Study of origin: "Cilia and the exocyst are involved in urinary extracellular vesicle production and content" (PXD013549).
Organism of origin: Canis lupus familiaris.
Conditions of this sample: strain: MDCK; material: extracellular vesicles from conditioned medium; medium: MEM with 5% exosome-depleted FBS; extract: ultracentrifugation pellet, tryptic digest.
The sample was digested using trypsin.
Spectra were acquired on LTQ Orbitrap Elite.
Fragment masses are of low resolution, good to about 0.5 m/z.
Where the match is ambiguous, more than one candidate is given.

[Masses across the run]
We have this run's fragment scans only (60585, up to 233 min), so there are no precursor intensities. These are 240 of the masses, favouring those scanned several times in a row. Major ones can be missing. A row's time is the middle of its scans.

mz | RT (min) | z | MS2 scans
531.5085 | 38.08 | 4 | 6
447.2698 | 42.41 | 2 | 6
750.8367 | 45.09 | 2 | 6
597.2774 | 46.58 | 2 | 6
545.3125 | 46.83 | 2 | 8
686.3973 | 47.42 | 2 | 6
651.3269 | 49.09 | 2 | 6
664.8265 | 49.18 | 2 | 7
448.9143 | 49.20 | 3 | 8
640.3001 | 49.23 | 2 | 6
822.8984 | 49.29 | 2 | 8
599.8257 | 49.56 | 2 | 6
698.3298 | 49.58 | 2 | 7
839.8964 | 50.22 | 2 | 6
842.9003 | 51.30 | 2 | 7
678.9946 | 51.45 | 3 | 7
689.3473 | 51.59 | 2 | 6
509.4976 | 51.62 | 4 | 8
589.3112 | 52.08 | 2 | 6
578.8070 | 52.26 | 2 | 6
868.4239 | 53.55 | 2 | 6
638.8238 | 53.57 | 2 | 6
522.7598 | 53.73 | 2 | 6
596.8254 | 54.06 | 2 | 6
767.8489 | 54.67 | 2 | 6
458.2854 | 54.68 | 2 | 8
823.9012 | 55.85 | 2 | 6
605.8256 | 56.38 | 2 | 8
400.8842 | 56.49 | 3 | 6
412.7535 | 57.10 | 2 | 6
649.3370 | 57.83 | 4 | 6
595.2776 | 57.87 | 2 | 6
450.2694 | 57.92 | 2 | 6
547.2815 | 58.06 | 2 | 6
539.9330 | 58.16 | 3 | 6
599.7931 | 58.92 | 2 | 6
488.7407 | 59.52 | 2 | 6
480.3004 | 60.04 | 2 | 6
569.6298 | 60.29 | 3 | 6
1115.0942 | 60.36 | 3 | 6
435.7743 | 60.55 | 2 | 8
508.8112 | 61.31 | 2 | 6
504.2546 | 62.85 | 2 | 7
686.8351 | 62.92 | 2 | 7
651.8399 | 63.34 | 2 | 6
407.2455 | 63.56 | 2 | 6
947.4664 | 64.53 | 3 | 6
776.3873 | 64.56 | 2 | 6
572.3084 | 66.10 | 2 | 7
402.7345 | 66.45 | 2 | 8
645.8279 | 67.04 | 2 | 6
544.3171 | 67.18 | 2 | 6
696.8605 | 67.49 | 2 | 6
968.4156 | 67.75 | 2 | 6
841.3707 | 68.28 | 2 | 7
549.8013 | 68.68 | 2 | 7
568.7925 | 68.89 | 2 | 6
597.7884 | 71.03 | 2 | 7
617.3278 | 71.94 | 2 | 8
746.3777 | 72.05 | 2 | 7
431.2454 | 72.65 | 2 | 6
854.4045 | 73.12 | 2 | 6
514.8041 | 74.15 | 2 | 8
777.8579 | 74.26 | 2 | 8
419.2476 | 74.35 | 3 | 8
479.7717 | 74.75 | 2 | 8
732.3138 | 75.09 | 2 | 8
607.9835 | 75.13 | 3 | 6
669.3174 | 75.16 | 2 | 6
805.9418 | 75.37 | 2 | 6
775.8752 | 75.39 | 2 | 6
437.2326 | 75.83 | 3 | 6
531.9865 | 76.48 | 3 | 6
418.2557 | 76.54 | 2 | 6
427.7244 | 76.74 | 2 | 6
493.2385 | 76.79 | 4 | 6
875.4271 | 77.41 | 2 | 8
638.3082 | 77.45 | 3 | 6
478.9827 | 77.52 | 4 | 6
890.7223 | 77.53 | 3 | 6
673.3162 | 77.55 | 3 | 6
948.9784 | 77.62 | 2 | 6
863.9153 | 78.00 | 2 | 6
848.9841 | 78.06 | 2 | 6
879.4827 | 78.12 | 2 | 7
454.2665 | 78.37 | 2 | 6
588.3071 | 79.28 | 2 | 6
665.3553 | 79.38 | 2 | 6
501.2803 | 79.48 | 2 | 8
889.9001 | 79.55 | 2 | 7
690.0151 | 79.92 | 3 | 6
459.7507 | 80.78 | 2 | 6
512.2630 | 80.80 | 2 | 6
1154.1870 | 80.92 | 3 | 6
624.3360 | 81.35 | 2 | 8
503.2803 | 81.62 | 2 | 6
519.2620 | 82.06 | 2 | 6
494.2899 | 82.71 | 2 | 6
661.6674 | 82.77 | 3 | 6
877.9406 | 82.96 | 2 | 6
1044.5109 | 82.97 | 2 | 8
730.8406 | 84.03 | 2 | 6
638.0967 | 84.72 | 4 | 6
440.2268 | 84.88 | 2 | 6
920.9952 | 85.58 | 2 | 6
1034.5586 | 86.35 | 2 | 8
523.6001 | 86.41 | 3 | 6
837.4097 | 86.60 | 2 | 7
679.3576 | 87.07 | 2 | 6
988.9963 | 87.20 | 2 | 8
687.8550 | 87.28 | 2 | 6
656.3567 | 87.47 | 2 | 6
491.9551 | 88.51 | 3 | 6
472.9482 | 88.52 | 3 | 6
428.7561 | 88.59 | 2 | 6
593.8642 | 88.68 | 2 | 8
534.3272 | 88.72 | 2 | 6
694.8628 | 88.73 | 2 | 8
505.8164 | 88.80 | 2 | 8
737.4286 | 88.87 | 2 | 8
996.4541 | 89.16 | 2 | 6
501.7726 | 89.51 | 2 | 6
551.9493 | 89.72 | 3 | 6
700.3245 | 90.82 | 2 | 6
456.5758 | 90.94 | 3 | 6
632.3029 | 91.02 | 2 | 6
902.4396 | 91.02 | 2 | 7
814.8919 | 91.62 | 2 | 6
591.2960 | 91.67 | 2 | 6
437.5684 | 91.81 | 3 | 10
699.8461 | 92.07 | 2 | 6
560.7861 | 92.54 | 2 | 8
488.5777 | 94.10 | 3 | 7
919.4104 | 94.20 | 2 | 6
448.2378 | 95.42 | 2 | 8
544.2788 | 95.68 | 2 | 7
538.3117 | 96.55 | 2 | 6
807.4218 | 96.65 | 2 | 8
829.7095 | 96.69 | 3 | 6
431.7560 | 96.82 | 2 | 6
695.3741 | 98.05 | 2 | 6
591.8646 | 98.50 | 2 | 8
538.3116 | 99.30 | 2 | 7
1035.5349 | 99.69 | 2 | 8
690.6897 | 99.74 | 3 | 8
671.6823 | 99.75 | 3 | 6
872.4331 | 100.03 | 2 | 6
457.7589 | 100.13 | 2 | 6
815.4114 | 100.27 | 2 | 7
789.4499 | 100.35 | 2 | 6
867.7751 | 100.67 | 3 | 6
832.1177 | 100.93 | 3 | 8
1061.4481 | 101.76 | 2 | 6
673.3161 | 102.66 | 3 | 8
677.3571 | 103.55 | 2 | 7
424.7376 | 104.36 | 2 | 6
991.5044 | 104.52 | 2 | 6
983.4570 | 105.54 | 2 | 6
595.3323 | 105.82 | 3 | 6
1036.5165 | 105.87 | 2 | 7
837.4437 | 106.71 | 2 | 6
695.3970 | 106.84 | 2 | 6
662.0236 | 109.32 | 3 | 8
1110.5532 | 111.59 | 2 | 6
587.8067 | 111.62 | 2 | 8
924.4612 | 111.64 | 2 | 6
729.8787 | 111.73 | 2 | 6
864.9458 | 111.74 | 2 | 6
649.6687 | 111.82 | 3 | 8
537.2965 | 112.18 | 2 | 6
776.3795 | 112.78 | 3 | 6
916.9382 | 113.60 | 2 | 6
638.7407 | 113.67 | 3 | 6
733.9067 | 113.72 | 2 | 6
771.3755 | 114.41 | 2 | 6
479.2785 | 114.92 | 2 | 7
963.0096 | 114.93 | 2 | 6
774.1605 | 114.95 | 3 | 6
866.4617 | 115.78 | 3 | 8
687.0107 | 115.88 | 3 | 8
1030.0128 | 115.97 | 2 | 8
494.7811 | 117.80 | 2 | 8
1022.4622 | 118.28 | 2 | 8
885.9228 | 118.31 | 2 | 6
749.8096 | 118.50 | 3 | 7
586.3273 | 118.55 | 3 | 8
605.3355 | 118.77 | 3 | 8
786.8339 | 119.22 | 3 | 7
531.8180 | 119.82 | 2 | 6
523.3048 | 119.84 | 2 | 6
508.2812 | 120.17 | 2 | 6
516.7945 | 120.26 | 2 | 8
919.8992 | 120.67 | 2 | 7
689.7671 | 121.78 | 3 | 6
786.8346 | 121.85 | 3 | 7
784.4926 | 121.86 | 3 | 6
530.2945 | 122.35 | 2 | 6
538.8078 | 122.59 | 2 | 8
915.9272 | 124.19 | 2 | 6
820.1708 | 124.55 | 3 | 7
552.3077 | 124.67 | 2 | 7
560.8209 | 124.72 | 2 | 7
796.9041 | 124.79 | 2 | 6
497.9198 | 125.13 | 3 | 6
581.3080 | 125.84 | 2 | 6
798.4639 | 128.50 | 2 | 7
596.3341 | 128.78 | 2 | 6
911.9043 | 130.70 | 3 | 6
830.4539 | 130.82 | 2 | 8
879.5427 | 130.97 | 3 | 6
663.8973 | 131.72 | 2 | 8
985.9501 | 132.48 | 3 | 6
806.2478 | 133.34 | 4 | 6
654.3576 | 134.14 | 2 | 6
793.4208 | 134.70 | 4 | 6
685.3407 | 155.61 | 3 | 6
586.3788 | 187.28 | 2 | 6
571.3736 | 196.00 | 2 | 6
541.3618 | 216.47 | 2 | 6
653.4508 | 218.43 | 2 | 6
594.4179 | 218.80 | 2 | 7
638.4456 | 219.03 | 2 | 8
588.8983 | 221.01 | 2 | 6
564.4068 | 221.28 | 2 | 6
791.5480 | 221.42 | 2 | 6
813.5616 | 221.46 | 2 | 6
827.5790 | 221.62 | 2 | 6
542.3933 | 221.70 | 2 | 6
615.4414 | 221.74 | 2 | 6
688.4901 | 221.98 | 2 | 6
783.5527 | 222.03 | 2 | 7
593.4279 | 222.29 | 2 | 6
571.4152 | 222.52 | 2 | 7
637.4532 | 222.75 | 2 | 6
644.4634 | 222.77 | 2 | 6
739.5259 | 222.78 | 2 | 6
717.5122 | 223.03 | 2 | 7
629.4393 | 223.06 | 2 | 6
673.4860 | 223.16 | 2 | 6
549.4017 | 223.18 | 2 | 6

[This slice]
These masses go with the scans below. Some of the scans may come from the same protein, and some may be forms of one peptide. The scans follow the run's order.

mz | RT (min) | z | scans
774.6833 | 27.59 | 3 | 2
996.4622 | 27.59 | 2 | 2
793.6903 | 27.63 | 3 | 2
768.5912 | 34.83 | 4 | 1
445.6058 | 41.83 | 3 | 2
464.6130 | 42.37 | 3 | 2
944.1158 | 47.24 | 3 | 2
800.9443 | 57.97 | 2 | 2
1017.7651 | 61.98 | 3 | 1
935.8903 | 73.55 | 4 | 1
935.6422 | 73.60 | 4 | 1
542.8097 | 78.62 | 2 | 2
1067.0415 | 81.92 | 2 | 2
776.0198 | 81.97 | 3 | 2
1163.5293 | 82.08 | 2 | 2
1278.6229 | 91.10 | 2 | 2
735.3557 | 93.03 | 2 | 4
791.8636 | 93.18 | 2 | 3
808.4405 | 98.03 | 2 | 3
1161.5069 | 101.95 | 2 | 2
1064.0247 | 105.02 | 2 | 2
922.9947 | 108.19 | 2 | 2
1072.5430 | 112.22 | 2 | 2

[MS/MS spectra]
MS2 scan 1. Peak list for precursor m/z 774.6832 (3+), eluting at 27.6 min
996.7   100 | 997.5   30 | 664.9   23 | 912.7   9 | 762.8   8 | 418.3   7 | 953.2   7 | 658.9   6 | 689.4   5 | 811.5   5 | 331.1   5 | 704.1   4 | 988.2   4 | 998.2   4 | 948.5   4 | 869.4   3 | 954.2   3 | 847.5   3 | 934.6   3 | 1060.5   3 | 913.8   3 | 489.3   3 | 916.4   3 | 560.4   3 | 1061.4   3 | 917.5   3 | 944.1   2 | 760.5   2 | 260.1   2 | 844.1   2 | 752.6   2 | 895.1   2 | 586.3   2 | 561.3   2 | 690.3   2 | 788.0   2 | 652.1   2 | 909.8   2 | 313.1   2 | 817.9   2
Hits:
#1 SDGAPASDSKPSSGGSSSAEAAPSSK [firm]
Peak identities:
- y4, 418.3
- y5, 489.3
- y6, 560.4
- y7, 689.4
- y8, 760.5
- y9, 847.5
- y10, 934.6
- y18++, 811.5
- y20++, 912.7
- y22++, 996.7
- y22+++, 664.9
- b3, 260.1
- b4, 331.1
- b7, 586.3
- y7 13C, 690.3

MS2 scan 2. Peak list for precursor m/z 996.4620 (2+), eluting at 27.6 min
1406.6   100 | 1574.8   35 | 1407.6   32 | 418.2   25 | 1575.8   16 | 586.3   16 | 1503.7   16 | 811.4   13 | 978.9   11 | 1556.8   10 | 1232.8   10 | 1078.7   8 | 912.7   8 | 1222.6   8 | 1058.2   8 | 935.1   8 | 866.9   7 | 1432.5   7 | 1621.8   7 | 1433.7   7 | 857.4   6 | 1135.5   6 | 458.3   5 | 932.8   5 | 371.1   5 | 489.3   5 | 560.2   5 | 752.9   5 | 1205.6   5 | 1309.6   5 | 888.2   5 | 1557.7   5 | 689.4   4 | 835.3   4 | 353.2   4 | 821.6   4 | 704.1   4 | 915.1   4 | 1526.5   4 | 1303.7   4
Relative to scan 1, the neutral mass is about 330.12 Da lighter. Recurring here: that scan's y4, y5, y6, y7, y18++ and y20++.
Hits:
#1 PASDSKPSSGGSSSAEAAPSSK [firm]
Peak identities:
- y4, 418.2
- y5, 489.3
- y6, 560.2
- y7, 689.4
- y12, 1078.7
- y13, 1135.5
- y14, 1222.6
- y15, 1309.6
- y16, 1406.6
- y16++, 704.1
- y18, 1621.8
- y18++, 811.4
- y20++, 912.7
- b4, 371.1
- b5, 458.3
- b6, 586.3
- b9, 857.4
- b14, 1232.8
- b15, 1303.7
- b16, 1432.5
- b17, 1503.7
- b18, 1574.8
- y14-NH3, 1205.6
- b4-H2O, 353.2
- b18-H2O, 1556.8
- y16 13C, 1407.6
- b16 13C, 1433.7
- b18 13C, 1575.8

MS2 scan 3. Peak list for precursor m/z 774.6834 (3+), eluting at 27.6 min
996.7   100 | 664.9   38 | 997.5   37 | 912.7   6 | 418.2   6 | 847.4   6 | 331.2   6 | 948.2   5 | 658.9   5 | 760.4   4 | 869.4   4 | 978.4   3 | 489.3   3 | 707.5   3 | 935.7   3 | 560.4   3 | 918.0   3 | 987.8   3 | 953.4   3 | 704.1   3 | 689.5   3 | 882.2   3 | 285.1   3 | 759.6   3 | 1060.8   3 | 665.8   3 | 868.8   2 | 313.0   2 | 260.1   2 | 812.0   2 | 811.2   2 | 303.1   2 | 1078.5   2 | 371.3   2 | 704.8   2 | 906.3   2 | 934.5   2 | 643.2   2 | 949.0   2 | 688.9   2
The same precursor as scan 1 and at about the same time. The peaks in common include scan 1's y5, y6, y8, y9, y10, y20++, y22++ and y22+++.
Hits:
#1 SDGAPASDSKPSSGGSSSAEAAPSSK [firm]
Peak identities:
- y4, 418.2
- y5, 489.3
- y6, 560.4
- y8, 760.4
- y9, 847.4
- y10, 934.5
- y12, 1078.5
- y16++, 704.1
- y20++, 912.7
- y21++, 948.2
- y22++, 996.7
- y22+++, 664.9
- b3, 260.1
- b4, 331.2
- b4-H2O, 313.0

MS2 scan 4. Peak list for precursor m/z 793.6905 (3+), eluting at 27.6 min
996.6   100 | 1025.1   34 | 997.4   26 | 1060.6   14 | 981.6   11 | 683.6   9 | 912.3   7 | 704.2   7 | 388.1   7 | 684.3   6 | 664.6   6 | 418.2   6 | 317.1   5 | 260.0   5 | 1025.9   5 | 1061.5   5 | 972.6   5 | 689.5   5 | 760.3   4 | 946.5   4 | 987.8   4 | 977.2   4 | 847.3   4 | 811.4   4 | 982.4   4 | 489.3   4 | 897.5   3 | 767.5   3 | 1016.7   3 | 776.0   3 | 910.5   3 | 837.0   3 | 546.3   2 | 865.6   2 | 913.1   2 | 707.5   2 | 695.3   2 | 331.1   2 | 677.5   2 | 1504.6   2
Relative to scan 3, the neutral mass is about 57.02 Da heavier. The peaks in common include scan 3's y4, y5, y8, y9, y20++ and y22++. Shifted by that mass: scan 3's b3 to 317.1, b4 to 388.1.
Hits:
#1 [+57.0215]-SDGAPASDSKPSSGGSSSAEAAPSSK [tentative]
#2 SD[+57.0215]GAPASDSKPSSGGSSSAEAAPSSK [speculative]
Positional isomers that this scan does not fully resolve.
Peak identities (best match):
- y4, 418.2
- y5, 489.3
- y8, 760.3
- y9, 847.3
- y18++, 811.4
- y20++, 912.3
- y22++, 996.6
- y24++, 1060.6
- b2, 260.0
- b3, 317.1
- b4, 388.1
- b20++, 910.5
- b22++, 981.6
- b19-H2O++, 837.0
- b22-H2O++, 972.6

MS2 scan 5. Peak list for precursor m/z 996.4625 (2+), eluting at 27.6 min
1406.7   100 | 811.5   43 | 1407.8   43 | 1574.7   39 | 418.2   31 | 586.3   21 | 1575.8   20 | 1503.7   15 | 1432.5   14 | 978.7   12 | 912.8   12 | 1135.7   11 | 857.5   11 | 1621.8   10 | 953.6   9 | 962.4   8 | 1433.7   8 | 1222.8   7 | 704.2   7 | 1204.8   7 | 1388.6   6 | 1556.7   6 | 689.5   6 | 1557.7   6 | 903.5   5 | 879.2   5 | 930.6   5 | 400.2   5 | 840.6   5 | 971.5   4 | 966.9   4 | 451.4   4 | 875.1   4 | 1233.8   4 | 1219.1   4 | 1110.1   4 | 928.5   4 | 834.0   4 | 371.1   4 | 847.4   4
Same precursor as scan 2 and at about the same time. The peaks in common include that scan's y7, y13, y14, y16, y16++, y18, y18++ and y20++.
Hits:
#1 PASDSKPSSGGSSSAEAAPSSK [firm]
Peak identities:
- y4, 418.2
- y7, 689.5
- y9, 847.4
- y13, 1135.7
- y14, 1222.8
- y16, 1406.7
- y16++, 704.2
- y18, 1621.8
- y18++, 811.5
- y20++, 912.8
- b4, 371.1
- b6, 586.3
- b9, 857.5
- b11, 971.5
- b16, 1432.5
- b17, 1503.7
- b18, 1574.7
- y4-H2O, 400.2
- y16-H2O, 1388.6
- y20-H2O++, 903.5
- b9-NH3, 840.6
- b11-H2O, 953.6
- b18-H2O, 1556.7
- y16 13C, 1407.8
- b16 13C, 1433.7
- b18 13C, 1575.8

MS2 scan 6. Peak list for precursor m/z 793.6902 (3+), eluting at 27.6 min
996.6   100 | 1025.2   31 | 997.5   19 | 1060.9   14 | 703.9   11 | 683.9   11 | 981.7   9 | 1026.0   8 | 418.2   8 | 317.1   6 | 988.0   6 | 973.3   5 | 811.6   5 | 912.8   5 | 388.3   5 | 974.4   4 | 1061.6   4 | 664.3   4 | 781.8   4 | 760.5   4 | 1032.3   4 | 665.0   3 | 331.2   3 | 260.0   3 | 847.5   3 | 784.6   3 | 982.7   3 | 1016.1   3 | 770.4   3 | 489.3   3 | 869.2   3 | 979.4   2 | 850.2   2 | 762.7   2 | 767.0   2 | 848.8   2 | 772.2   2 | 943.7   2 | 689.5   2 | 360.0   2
Hits:
#1 [+57.0215]-SDGAPASDSKPSSGGSSSAEAAPSSK [speculative]
Peak identities:
- y4, 418.2
- y5, 489.3
- y7, 689.5
- y8, 760.5
- y9, 847.5
- y16++, 703.9
- y18++, 811.6
- y22++, 996.6
- y23++, 1032.3
- y24++, 1060.9
- b2, 260.0
- b3, 317.1
- b4, 388.3
- b17++, 767.0
- b22++, 981.7

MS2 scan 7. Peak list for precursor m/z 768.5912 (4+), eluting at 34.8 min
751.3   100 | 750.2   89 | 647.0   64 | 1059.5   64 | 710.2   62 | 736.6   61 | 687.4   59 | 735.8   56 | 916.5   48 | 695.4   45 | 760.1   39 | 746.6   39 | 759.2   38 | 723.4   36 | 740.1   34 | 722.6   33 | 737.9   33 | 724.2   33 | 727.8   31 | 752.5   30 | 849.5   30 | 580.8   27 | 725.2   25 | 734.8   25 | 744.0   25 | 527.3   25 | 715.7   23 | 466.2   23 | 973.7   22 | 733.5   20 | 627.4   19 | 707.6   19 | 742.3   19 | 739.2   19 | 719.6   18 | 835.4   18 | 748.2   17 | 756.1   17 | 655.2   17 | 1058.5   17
Hits:
#1 KQDDADQDMMMAGM[+15.9949]ASQAAQEAEINARK as its M+1 isotope [speculative]
#2 KQDDADQDMMM[+15.9949]AGMASQAAQEAEINARK as its M+1 isotope [speculative]
Positional isomers that this scan does not fully resolve.
Peak identities (best match):
- y9, 1058.5
- y14++, 744.0
- b8, 916.5
- b6-H2O or b11++, 655.2

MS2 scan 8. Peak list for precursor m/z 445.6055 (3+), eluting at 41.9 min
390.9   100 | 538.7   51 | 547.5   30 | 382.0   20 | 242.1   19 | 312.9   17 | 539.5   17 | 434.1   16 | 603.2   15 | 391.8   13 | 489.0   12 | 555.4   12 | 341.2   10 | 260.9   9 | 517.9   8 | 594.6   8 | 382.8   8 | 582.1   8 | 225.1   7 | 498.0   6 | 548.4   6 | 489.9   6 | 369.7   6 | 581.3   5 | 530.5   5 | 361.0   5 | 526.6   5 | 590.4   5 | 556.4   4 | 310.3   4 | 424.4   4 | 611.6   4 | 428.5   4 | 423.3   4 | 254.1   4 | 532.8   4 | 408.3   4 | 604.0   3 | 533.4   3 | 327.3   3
Hits:
#1 LQVVDRPRPVR [firm]
Peak identities:
- y5++, 312.9
- y6++, 390.9
- y6+++, 260.9
- y8++, 498.0
- y9++, 547.5
- b2, 242.1
- b3, 341.2
- b5, 555.4
- y8-H2O++, 489.0
- b5 13C, 556.4

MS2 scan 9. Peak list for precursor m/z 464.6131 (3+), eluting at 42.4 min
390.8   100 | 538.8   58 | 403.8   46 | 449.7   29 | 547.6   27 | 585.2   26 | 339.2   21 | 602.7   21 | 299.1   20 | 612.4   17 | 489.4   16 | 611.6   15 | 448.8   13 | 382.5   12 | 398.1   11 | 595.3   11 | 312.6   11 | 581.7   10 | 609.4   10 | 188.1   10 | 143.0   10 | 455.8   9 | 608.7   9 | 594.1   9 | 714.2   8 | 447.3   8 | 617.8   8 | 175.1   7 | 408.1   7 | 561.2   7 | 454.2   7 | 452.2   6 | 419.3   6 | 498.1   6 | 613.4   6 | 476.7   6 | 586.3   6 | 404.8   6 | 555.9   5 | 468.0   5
Relative to scan 8, this peptide measures about 57.02 Da heavier. The peaks in common include that scan's y5++, y6++, y8++ and y9++. Moved by the same mass: scan 8's b2 to 299.1, b3 to 398.1, b5 to 612.4.
Hits:
#1 [+57.0215]-LQVVDRPRPVR [good]
Peak identities:
- y1, 175.1
- y5++, 312.6
- y6++, 390.8
- y8++, 498.1
- y9++, 547.6
- y10++, 611.6
- y10+++, 408.1
- b2, 299.1
- b3, 398.1
- b5, 612.4
- b10++, 609.4
- a1, 143.0
- y9-NH3++ or y9-H2O++, 538.8
- b5 13C, 613.4

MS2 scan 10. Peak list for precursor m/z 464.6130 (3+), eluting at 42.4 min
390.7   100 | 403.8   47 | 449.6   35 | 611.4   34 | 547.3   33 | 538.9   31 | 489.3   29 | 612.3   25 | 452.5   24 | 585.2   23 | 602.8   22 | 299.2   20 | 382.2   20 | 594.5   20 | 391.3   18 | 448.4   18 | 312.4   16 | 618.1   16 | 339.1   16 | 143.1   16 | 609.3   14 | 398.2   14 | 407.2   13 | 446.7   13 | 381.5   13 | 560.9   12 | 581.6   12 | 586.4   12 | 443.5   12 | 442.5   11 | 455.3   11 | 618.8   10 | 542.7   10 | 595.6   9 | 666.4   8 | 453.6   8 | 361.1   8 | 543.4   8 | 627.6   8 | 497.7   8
Same precursor as scan 9 and at about the same time. The peaks in common include scan 9's b2, b3, b10++, y6++, y8++, y9++ and y10++.
Hits:
#1 [+57.0215]-LQVVDRPRPVR [good]
Peak identities:
- y6++, 390.7
- y7++, 448.4
- y8++, 497.7
- y9++, 547.3
- y10++, 611.4
- b2, 299.2
- b3, 398.2
- b10++, 609.3
- a1, 143.1

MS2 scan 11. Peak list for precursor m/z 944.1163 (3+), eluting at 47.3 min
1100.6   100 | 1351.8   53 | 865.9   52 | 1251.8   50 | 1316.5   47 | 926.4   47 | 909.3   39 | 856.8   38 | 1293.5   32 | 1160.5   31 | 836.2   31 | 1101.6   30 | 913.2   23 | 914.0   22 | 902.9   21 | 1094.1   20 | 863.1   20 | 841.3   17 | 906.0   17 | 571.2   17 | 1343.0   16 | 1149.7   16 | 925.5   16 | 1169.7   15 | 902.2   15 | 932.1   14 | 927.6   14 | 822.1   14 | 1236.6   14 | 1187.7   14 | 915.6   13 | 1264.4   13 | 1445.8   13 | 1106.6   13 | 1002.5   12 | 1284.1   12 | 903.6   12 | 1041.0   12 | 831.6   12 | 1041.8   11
Hits:
#1 KAEGAGTEEEGTPKESEPQAAAESAEVK [good]
Peak identities:
- y11, 1100.6
- y13, 1316.5
- y14, 1445.8
- y16++, 836.2
- y23++, 1187.7
- y25++, 1251.8
- y27++, 1351.8
- b10, 1002.5
- b12, 1160.5
- b17++, 865.9
- b23++, 1149.7
- b26++, 1293.5
- b26-H2O++, 1284.1
- y11 13C, 1101.6

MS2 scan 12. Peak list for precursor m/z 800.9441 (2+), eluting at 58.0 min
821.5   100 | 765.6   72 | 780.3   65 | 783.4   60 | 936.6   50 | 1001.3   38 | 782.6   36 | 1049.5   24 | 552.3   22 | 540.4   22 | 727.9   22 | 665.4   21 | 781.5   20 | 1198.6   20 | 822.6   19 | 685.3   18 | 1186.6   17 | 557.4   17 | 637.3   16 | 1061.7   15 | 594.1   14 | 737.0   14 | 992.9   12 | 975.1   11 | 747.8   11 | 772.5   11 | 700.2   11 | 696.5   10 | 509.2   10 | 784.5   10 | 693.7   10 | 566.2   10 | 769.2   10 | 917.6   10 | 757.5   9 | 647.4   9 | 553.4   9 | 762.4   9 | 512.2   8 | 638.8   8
Hits:
#1 ITSIHIDPALHQQK [firm]
Peak identities:
- y4, 540.4
- y7, 821.5
- y8, 936.6
- y9, 1049.5
- y10, 1186.6
- y10++, 594.1
- b5, 552.3
- b6, 665.4
- b7, 780.3
- b10, 1061.7
- b11, 1198.6
- b6-H2O, 647.4
- b7-H2O, 762.4
- a6, 637.3
- b5 13C, 553.4
- y7 13C, 822.6

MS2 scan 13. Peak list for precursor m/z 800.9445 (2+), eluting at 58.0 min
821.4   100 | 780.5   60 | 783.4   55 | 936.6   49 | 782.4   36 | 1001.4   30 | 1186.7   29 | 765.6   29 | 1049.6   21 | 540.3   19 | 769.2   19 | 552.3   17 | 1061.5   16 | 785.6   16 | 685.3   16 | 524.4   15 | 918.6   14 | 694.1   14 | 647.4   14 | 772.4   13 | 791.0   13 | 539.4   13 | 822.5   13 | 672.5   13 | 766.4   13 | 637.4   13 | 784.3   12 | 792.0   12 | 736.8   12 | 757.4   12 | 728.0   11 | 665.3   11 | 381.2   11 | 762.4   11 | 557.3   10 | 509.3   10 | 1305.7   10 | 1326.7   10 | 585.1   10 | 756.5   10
Same precursor as scan 12 and at about the same time. The peaks in common include scan 12's b6, b7, b10, y4, y7, y8, y9 and y10.
Hits:
#1 ITSIHIDPALHQQK [firm]
Peak identities:
- y4, 540.3
- y7, 821.4
- y8, 936.6
- y9, 1049.6
- y10, 1186.7
- y12++, 694.1
- b5, 552.3
- b6, 665.3
- b7, 780.5
- b10, 1061.5
- b12, 1326.7
- b13++, 728.0
- b6-H2O, 647.4
- b7-H2O, 762.4
- a5, 524.4
- a6, 637.4
- y7 13C, 822.5

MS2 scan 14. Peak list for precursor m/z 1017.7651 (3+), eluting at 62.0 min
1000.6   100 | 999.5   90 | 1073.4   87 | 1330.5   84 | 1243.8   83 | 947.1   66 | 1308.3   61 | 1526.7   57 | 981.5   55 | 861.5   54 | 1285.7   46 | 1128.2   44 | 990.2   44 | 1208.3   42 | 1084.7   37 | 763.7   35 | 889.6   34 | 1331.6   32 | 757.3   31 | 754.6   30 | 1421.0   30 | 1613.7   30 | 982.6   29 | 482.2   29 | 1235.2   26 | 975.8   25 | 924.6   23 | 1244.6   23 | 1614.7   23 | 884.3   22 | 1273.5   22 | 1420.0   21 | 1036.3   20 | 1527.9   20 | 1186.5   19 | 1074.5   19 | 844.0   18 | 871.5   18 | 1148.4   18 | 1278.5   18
Hits:
#1 LVSHEAC[+57.0215]SPC[+57.0215]HC[+57.0215]SPVGSLSTQC[+57.0215]DSYGR [firm]
Peak identities:
- y4, 482.2
- y6, 757.3
- y9, 1073.4
- y10, 1186.5
- y11, 1273.5
- y12, 1330.5
- y14, 1526.7
- y15, 1613.7
- y18++, 1036.3
- y19++, 1084.7
- y20++, 1128.2
- y21++, 1208.3
- y22++, 1243.8
- y23++, 1308.3
- y25++, 1420.0
- b8, 884.3
- b9, 981.5
- b11, 1278.5
- b15++, 861.5
- b16++, 889.6
- b18++, 990.2
- b21++, 1148.4
- b23++, 1285.7
- b17-H2O++, 924.6
- y14++ or b13++, 763.7
- y25+++ or y17-H2O++, 947.1
- b9 13C, 982.6
- y9 13C, 1074.5
- y12 13C, 1331.6
- y14 13C, 1527.9
- y15 13C, 1614.7

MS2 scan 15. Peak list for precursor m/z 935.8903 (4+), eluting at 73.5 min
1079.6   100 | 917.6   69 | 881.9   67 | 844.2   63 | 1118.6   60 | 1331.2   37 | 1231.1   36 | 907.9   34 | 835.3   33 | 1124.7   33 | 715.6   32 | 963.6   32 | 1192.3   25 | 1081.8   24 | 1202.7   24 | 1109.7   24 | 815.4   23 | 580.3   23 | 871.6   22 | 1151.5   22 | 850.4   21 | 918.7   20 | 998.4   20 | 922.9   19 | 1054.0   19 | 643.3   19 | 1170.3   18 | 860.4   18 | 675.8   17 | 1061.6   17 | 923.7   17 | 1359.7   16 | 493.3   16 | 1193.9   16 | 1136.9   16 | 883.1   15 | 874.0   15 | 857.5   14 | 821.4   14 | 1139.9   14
Hits:
#1 C[+57.0215]QPGYHSLTEAGC[+57.0215]RPC[+57.0215]SC[+57.0215]NPAGSIDEC[+57.0215]NVETGR as its M+1 isotope [fair]
#2 C[+57.0215]QPGYHSLTEAGC[+57.0215]RPC[+57.0215]SC[+57.0215]N[+0.9840]PAGSIDEC[+57.0215]NVETGR [speculative]
Either deamidation, or the instrument picked a heavier isotope.
Peak identities (best match):
- y7, 835.3
- y9, 1079.6
- y10, 1192.3
- y20++, 1139.9
- y31+++, 1151.5
- b18++, 1061.6
- b19++, 1118.6
- b21++, 1202.7
- b22++, 1231.1
- b24++, 1331.2
- b31+++, 1170.3
- b23+++ or y23-H2O+++, 850.4

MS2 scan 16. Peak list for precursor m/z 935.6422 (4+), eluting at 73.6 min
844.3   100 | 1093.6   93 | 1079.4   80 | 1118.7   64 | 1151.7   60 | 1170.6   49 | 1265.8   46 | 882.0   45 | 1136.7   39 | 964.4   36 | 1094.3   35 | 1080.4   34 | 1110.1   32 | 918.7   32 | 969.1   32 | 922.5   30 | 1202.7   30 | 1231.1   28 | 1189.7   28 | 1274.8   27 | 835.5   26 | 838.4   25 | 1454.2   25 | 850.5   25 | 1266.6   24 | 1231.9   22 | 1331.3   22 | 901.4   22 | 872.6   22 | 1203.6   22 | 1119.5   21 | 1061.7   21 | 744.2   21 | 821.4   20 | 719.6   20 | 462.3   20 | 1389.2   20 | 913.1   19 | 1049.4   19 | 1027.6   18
Hits:
#1 C[+57.0215]QPGYHSLTEAGC[+57.0215]RPC[+57.0215]SC[+57.0215]NPAGSIDEC[+57.0215]NVETGR [good]
Peak identities:
- y4, 462.3
- y7, 835.5
- y8, 964.4
- y9, 1079.4
- b19++, 1118.7
- b21++, 1202.7
- b22++, 1231.1
- b22+++, 821.4
- b23++, 1274.8
- b24++, 1331.3
- b26+++, 969.1
- b29+++, 1093.6
- b30+++, 1136.7
- b9-NH3, 1027.6
- b18++ or y19++, 1061.7
- y9 13C, 1080.4

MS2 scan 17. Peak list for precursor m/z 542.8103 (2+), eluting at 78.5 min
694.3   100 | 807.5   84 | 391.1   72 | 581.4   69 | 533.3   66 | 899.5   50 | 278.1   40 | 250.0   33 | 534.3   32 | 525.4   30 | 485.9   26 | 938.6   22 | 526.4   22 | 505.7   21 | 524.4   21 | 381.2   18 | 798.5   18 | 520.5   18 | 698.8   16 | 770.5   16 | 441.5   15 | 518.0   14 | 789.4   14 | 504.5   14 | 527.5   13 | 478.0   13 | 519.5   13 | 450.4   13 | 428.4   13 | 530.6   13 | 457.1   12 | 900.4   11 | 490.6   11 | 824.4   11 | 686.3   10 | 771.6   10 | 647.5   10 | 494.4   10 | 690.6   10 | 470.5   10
Hits:
#1 NYLLSLPHK [good]
Peak identities:
- y3, 381.2
- y4, 494.4
- y5, 581.4
- y6, 694.3
- y7, 807.5
- y8++, 485.9
- b2, 278.1
- b3, 391.1
- b4, 504.5
- b8, 938.6
- y7-H2O, 789.4
- b6-H2O, 686.3
- a2, 250.0
- precursor-H2O++, 533.3

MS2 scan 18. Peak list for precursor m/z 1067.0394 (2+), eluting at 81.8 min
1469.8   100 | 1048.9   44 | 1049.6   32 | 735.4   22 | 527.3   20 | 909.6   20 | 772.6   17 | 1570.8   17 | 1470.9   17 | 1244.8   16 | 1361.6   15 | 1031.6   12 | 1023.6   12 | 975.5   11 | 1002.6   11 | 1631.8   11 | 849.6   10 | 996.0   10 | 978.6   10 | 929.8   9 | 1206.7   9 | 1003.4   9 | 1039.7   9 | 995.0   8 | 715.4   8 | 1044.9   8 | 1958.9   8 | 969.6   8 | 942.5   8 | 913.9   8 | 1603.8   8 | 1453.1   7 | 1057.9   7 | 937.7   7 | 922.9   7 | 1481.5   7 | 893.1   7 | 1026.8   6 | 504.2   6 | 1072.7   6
Hits:
#1 AAEQYTPQATYHGNVTLLR [firm]
Peak identities:
- y6, 715.4
- y7, 772.6
- y8, 909.6
- y9, 1072.7
- y11, 1244.8
- y13, 1469.8
- y13++, 735.4
- y14, 1570.8
- y17++, 996.0
- y18++, 1031.6
- b12, 1361.6
- b15, 1631.8
- b18, 1958.9
- b9-H2O, 942.5
- b11-H2O, 1206.7
- a15, 1603.8
- precursor-H2O++, 1057.9
- y13 13C, 1470.9

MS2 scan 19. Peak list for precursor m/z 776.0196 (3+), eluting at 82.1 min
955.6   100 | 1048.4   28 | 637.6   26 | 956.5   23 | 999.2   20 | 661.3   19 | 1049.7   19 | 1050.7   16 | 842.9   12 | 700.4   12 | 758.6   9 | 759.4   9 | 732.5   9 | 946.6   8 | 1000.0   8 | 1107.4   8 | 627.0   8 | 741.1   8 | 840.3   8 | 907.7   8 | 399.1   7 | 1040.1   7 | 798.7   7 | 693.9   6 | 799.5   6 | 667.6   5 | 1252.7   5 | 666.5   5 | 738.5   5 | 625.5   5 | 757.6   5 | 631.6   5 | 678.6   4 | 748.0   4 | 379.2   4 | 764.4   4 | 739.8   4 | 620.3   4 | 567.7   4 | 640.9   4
Hits:
#1 IDTSPESPDHYLVDHC[+57.0215]IDGR [good]
Peak identities:
- y5, 620.3
- y6++, 379.2
- y16++, 955.6
- y16+++, 637.6
- y17++, 999.2
- y17+++, 666.5
- y18++, 1049.7
- y18+++, 700.4
- y19++, 1107.4
- y19+++, 738.5
- b12++, 678.6
- b18++, 1048.4
- y16-H2O++, 946.6
- b4-H2O, 399.1

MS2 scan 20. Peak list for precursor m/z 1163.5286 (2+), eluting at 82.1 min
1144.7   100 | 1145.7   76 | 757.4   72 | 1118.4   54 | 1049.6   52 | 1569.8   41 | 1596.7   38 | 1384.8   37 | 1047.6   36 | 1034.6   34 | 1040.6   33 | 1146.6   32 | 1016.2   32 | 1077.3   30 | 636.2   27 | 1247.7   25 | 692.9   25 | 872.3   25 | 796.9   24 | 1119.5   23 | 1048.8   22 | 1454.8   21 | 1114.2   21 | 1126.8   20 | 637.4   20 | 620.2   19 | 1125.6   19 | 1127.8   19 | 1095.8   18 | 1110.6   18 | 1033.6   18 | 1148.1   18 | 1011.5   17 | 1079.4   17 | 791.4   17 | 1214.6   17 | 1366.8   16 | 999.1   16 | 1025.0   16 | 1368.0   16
Same neutral mass as scan 19, in a different charge state and at about the same time. Shared peaks include that scan's y5, y17++ and y18++.
Hits:
#1 IDTSPESPDHYLVDHC[+57.0215]IDGR [good]
Peak identities:
- y5, 620.2
- y6, 757.4
- y7, 872.3
- y10, 1247.7
- y11, 1384.8
- y11++, 692.9
- y13, 1596.7
- y17++, 999.1
- y18++, 1049.6
- b10, 1079.4
- b13, 1454.8
- b14, 1569.8
- a11, 1214.6

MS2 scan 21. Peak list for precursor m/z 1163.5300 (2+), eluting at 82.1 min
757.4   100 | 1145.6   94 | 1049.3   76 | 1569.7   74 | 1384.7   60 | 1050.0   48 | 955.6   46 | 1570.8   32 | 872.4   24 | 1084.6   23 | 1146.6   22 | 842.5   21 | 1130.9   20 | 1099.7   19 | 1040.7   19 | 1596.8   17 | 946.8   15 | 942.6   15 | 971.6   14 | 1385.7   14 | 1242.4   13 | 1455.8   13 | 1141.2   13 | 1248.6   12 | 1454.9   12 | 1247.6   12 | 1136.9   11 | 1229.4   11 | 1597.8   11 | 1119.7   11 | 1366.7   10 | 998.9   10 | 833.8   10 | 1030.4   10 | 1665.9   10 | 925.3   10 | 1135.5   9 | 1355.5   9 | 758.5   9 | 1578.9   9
Same precursor as scan 20 and at about the same time. Recurring here: scan 20's b14, y6, y7, y10, y11, y13, y17++ and y18++.
Hits:
#1 IDTSPESPDHYLVDHC[+57.0215]IDGR [firm]
Peak identities:
- y6, 757.4
- y7, 872.4
- y8, 971.6
- y9, 1084.6
- y10, 1247.6
- y11, 1384.7
- y13, 1596.8
- y14++, 842.5
- y16++, 955.6
- y17++, 998.9
- y18++, 1049.3
- b11, 1242.4
- b13, 1454.9
- b14, 1569.7
- y6 13C, 758.5
- y11 13C, 1385.7
- b13 13C, 1455.8
- b14 13C, 1570.8
- y13 13C, 1597.8

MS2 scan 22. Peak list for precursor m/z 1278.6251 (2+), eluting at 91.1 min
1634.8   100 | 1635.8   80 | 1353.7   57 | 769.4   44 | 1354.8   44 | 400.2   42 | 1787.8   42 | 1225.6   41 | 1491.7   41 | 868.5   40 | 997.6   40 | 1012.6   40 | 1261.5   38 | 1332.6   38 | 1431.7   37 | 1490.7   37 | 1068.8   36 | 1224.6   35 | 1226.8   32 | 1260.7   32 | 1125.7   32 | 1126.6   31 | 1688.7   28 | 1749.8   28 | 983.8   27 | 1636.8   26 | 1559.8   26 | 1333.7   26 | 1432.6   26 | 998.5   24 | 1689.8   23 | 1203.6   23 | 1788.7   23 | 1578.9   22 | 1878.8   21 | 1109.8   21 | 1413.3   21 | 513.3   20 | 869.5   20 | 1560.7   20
Hits:
#1 GYTVLGSEDGSHEVQEVQQLPAGR [firm]
Peak identities:
- y4, 400.2
- y5, 513.3
- y7, 769.4
- y8, 868.5
- y9, 997.6
- y10, 1125.7
- y11, 1224.6
- y12, 1353.7
- y13, 1490.7
- y15, 1634.8
- y16, 1749.8
- y17, 1878.8
- y18++, 983.8
- y20++, 1068.8
- b12, 1203.6
- b13, 1332.6
- b14, 1431.7
- b16, 1688.7
- b17, 1787.8
- b15 or y14-H2O, 1559.8
- y8 13C, 869.5
- y9 13C, 998.5
- b13 13C, 1333.7
- y12 13C, 1354.8
- b14 13C, 1432.6
- y13 13C, 1491.7
- y15 13C, 1635.8
- b16 13C, 1689.8
- b17 13C, 1788.7

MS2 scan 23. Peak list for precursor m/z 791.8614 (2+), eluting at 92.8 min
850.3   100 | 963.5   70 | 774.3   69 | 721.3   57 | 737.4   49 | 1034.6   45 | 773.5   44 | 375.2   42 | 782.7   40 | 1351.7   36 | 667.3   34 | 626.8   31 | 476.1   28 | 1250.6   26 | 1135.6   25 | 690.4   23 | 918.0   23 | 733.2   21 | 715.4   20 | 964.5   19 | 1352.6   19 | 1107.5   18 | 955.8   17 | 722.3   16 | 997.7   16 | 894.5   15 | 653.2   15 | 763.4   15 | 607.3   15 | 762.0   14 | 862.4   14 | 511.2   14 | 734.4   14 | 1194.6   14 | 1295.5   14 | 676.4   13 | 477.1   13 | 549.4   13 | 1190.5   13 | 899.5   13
Hits:
#1 AC[+57.0215]TDTALENMTSLR [firm]
Peak identities:
- y3, 375.2
- y5, 607.3
- y6, 721.3
- y7, 850.3
- y8, 963.5
- y9, 1034.6
- y10, 1135.6
- y11, 1250.6
- y12, 1351.7
- y12++, 676.4
- b5, 549.4
- b7, 733.2
- b8, 862.4
- b10, 1107.5
- b12, 1295.5
- b7-H2O, 715.4
- b11-H2O, 1190.5
- precursor-H2O++, 782.7
- y6 13C, 722.3
- y8 13C, 964.5
- y12 13C, 1352.6

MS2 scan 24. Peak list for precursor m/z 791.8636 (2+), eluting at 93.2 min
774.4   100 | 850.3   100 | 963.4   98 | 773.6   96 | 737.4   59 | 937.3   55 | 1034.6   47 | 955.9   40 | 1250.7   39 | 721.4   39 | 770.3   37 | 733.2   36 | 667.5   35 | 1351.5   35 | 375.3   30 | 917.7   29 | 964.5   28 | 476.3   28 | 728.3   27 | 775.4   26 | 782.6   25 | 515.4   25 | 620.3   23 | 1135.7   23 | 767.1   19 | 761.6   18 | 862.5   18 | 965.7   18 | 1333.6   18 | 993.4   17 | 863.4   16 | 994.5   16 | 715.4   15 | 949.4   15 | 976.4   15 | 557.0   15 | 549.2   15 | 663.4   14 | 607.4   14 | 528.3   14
Same precursor as scan 23 and at about the same time. Recurring here: that scan's y5, y6, y7, y8, y9, y10, y11 and y12.
Hits:
#1 AC[+57.0215]TDTALENMTSLR [firm]
Peak identities:
- y3, 375.3
- y4, 476.3
- y5, 607.4
- y6, 721.4
- y7, 850.3
- y8, 963.4
- y9, 1034.6
- y10, 1135.7
- y11, 1250.7
- y12, 1351.5
- b5, 549.2
- b6, 620.3
- b7, 733.2
- b8, 862.5
- b9, 976.4
- y12-H2O, 1333.6
- b7-H2O, 715.4
- y8 13C, 964.5

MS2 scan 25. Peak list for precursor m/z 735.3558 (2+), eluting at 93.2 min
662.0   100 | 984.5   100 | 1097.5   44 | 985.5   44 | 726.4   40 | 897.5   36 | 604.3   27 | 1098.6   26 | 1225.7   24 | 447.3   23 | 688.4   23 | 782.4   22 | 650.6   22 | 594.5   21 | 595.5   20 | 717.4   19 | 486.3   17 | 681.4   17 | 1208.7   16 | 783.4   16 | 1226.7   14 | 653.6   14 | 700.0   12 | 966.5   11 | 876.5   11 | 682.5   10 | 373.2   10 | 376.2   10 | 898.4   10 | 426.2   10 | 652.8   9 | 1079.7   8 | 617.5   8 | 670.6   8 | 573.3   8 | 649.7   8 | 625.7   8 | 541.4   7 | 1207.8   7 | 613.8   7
Hits:
#1 FPQLSDTSFANSR [firm]
Peak identities:
- y3, 376.2
- y4, 447.3
- y5, 594.5
- y6, 681.4
- y7, 782.4
- y8, 897.5
- y9, 984.5
- y10, 1097.5
- y11, 1225.7
- y12++, 662.0
- b3, 373.2
- b4, 486.3
- b5, 573.3
- b6, 688.4
- b8, 876.5
- b11, 1208.7
- y9-H2O, 966.5
- y11-H2O, 1207.8
- precursor-H2O++, 726.4
- y6 13C, 682.5
- y8 13C, 898.4
- y9 13C, 985.5
- y10 13C, 1098.6
- y11 13C, 1226.7

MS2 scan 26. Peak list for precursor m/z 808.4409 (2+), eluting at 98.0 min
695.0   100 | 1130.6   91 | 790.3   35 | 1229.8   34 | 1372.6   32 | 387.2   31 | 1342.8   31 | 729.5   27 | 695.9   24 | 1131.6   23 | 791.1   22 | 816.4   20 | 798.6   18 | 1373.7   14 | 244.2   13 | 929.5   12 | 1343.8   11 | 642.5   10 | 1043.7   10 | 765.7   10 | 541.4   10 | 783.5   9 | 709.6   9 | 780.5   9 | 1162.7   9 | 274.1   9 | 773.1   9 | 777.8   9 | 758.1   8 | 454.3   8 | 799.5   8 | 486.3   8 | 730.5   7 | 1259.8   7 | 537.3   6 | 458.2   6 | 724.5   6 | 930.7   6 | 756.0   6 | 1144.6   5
Hits:
#1 C[+57.0215]ILVSNLSSTSPIPK [firm]
Peak identities:
- y2, 244.2
- y4, 454.3
- y5, 541.4
- y6, 642.5
- y7, 729.5
- y8, 816.4
- y9, 929.5
- y10, 1043.7
- y11, 1130.6
- y12, 1229.8
- y13, 1342.8
- b2, 274.1
- b3, 387.2
- b4, 486.3
- b11, 1162.7
- b12, 1259.8
- b13, 1372.6
- b7-NH3, 783.5
- b11-H2O, 1144.6
- y7 13C, 730.5
- y9 13C, 930.7
- y11 13C, 1131.6
- y13 13C, 1343.8
- b13 13C, 1373.7

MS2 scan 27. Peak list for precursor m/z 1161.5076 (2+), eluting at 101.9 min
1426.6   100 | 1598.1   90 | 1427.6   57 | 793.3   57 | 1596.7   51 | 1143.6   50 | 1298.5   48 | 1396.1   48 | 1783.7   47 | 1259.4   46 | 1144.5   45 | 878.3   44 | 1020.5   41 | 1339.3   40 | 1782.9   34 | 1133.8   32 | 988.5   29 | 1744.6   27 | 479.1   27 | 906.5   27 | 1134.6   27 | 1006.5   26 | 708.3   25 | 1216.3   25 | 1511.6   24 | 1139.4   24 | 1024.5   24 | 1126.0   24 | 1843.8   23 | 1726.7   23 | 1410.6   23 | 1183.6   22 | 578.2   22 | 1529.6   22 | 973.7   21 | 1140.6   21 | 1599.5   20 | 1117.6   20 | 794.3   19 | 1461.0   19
Hits:
#1 TGSMYGEGLGADYNLSQVC[+57.0215]DGK [firm]
Peak identities:
- y4, 479.1
- y5, 578.2
- y7, 793.3
- y8, 906.5
- y9, 1020.5
- y10, 1183.6
- y11, 1298.5
- y13, 1426.6
- y15, 1596.7
- y17, 1782.9
- y18++, 973.7
- b11, 1024.5
- b12, 1139.4
- b15, 1529.6
- b17, 1744.6
- b18, 1843.8
- b7-H2O, 708.3
- b9-H2O, 878.3
- b11-H2O, 1006.5
- b15-H2O, 1511.6
- b16-NH3, 1599.5
- b17-H2O, 1726.7
- y7 13C, 794.3
- b12 13C, 1140.6
- y13 13C, 1427.6

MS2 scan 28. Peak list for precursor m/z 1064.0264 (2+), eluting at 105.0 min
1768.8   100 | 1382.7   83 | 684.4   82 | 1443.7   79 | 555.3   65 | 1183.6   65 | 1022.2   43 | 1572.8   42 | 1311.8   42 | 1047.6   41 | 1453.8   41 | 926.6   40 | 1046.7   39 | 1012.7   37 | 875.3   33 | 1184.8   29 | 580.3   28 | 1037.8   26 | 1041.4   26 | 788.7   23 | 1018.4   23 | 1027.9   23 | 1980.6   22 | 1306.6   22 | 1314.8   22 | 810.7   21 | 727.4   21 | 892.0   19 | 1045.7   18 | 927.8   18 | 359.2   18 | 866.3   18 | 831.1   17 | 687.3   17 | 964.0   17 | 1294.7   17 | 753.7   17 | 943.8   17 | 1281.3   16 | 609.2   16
Hits:
#1 LQTMAEAAQQELEEPVPSR [firm]
Peak identities:
- y3, 359.2
- y5, 555.3
- y6, 684.4
- y8, 926.6
- y10, 1183.6
- y11, 1311.8
- y12, 1382.7
- y13, 1453.8
- y17++, 943.8
- b12, 1314.8
- b13, 1443.7
- b14, 1572.8
- b16, 1768.8
- y11-NH3, 1294.7
- b7-H2O, 727.4
- y10 13C, 1184.8

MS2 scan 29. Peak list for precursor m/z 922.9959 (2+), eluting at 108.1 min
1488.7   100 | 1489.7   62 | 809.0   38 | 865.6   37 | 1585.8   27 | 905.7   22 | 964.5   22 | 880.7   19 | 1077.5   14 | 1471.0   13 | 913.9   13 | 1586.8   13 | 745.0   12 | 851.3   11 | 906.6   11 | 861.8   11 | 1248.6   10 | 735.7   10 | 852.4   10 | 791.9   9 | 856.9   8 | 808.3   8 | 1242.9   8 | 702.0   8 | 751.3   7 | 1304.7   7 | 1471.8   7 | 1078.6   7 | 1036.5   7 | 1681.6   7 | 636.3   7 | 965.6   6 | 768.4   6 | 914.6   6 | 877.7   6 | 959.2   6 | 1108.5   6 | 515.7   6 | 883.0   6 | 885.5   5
Hits:
#1 DLKPSNLLLNTTC[+57.0215]DLK [fair]
#2 DLKPSNLLINTTC[+57.0215]DLK [speculative]
I/L variants: identical fragment masses.
Peak identities (best match):
- y5, 636.3
- y7, 851.3
- y8, 964.5
- y9, 1077.5
- y11, 1304.7
- y13, 1488.7
- y13++, 745.0
- y14++, 809.0
- y15++, 865.6
- b7, 768.4
- b10, 1108.5
- b14, 1585.8
- b7-NH3, 751.3
- b13++ or y13-H2O++, 735.7
- precursor-H2O++, 913.9
- y8 13C, 965.6
- y9 13C, 1078.6
- y13 13C, 1489.7
- b14 13C, 1586.8

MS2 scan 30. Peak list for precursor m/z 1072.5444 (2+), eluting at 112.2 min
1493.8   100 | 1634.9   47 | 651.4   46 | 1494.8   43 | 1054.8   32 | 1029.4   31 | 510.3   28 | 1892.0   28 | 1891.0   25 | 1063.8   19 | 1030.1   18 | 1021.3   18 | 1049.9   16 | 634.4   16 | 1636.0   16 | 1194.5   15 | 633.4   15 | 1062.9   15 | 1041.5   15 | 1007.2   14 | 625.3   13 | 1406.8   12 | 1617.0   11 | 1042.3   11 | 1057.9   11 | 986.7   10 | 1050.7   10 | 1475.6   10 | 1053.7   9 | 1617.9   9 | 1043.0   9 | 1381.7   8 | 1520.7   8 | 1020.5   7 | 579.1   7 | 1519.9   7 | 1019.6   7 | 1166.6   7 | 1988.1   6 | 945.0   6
Hits:
#1 RPGPQDSPVFLPVEDTSFR [good]
Peak identities:
- y4, 510.3
- y5, 625.3
- y12, 1406.8
- y13, 1493.8
- y17, 1891.0
- y18, 1988.1
- b6, 651.4
- b14, 1519.9
- b15, 1634.9
- b6-H2O, 633.4
- b6-NH3, 634.4
- a11, 1166.6
- precursor-H2O++, 1063.8
- y13 13C, 1494.8
- b14 13C, 1520.7
- b15 13C, 1636.0
- y17 13C, 1892.0

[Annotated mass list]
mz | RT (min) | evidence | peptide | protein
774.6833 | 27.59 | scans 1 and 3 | SDGAPASDSKPSSGGSSSAEAAPSSK | Brain abundant membrane attached signal protein 1 (A0A8C0RLN0)
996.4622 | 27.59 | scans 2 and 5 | PASDSKPSSGGSSSAEAAPSSK | Brain abundant membrane attached signal protein 1 (A0A8C0RLN0)
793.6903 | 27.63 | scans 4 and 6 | [+57.0215]-SDGAPASDSKPSSGGSSSAEAAPSSK (uncertain) | Brain abundant membrane attached signal protein 1 (A0A8C0RLN0), if the peptide is right
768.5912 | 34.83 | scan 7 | KQDDADQDMMMAGM[+15.9949]ASQAAQEAEINARK as its M+1 isotope (only a guess) | LAMC1, if the peptide is right
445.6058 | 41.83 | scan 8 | LQVVDRPRPVR | Fatty acid synthase (A0A8C0RN63)
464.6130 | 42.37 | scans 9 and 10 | [+57.0215]-LQVVDRPRPVR | Fatty acid synthase (A0A8C0RN63)
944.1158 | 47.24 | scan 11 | KAEGAGTEEEGTPKESEPQAAAESAEVK | Brain abundant membrane attached signal protein 1 (A0A8C0RLN0)
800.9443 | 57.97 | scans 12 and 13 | ITSIHIDPALHQQK | Fatty acid synthase (A0A8C0RN63)
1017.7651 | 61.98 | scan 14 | LVSHEAC[+57.0215]SPC[+57.0215]HC[+57.0215]SPVGSLSTQC[+57.0215]DSYGR | LAMC1
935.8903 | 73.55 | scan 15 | C[+57.0215]QPGYHSLTEAGC[+57.0215]RPC[+57.0215]SC[+57.0215]NPAGSIDEC[+57.0215]NVETGR as its M+1 isotope (uncertain) | LAMC1
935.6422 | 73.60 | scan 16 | C[+57.0215]QPGYHSLTEAGC[+57.0215]RPC[+57.0215]SC[+57.0215]NPAGSIDEC[+57.0215]NVETGR | LAMC1
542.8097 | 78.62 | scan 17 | NYLLSLPHK | MAPK1
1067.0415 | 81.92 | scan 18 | AAEQYTPQATYHGNVTLLR | Fatty acid synthase (A0A8C0RN63)
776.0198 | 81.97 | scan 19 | IDTSPESPDHYLVDHC[+57.0215]IDGR | Fatty acid synthase (A0A8C0RN63)
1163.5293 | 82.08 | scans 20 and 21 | IDTSPESPDHYLVDHC[+57.0215]IDGR | Fatty acid synthase (A0A8C0RN63)
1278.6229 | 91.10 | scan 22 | GYTVLGSEDGSHEVQEVQQLPAGR | Fatty acid synthase (A0A8C0RN63)
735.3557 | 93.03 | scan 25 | FPQLSDTSFANSR | Fatty acid synthase (A0A8C0RN63)
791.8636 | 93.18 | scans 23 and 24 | AC[+57.0215]TDTALENMTSLR | Fatty acid synthase (A0A8C0RN63)
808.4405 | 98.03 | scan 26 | C[+57.0215]ILVSNLSSTSPIPK | Fatty acid synthase (A0A8C0RN63)
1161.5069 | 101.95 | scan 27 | TGSMYGEGLGADYNLSQVC[+57.0215]DGK | Fatty acid synthase (A0A8C0RN63)
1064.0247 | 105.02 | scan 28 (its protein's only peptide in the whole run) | LQTMAEAAQQELEEPVPSR | TMC4 (rests on one peptide)
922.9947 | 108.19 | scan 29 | DLKPSNLLLNTTC[+57.0215]DLK (I or L uncertain) | MAPK1
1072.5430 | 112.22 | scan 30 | RPGPQDSPVFLPVEDTSFR | Fatty acid synthase (A0A8C0RN63)

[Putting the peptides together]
- Scans 1, 2, 3, 5 and 11: 3 peptides of Brain abundant membrane attached signal protein 1 (A0A8C0RLN0). These scans cover residues 259-286 and 395-420 of its 466 residues. Scans 4 and 6 may belong here too.
- Scans 8, 9, 10, 12, 13, 18, 19, 20, 21, 22, 23, 24, 25, 26, 27 and 30: 10 peptides of Fatty acid synthase (A0A8C0RN63). These scans cover residues 569-579, 664-687, 1063-1082, 1258-1271, 1432-1445, 1618-1636, 1683-1697, 1924-1936, 2643-2661 and 2664-2685 of its 2725 residues.
- Scans 14, 15 and 16: 2 peptides of Laminin subunit gamma-1 (LAMC1, A0A8C0M627). These scans cover residues 388-414 and 429-461 of its 1608 residues. Scan 7 may belong here too.
- Scans 17 and 29: 2 peptides of Mitogen-activated protein kinase (MAPK1, A0A8C0PFT9). These scans cover residues 149-164 and 262-270 of its 382 residues.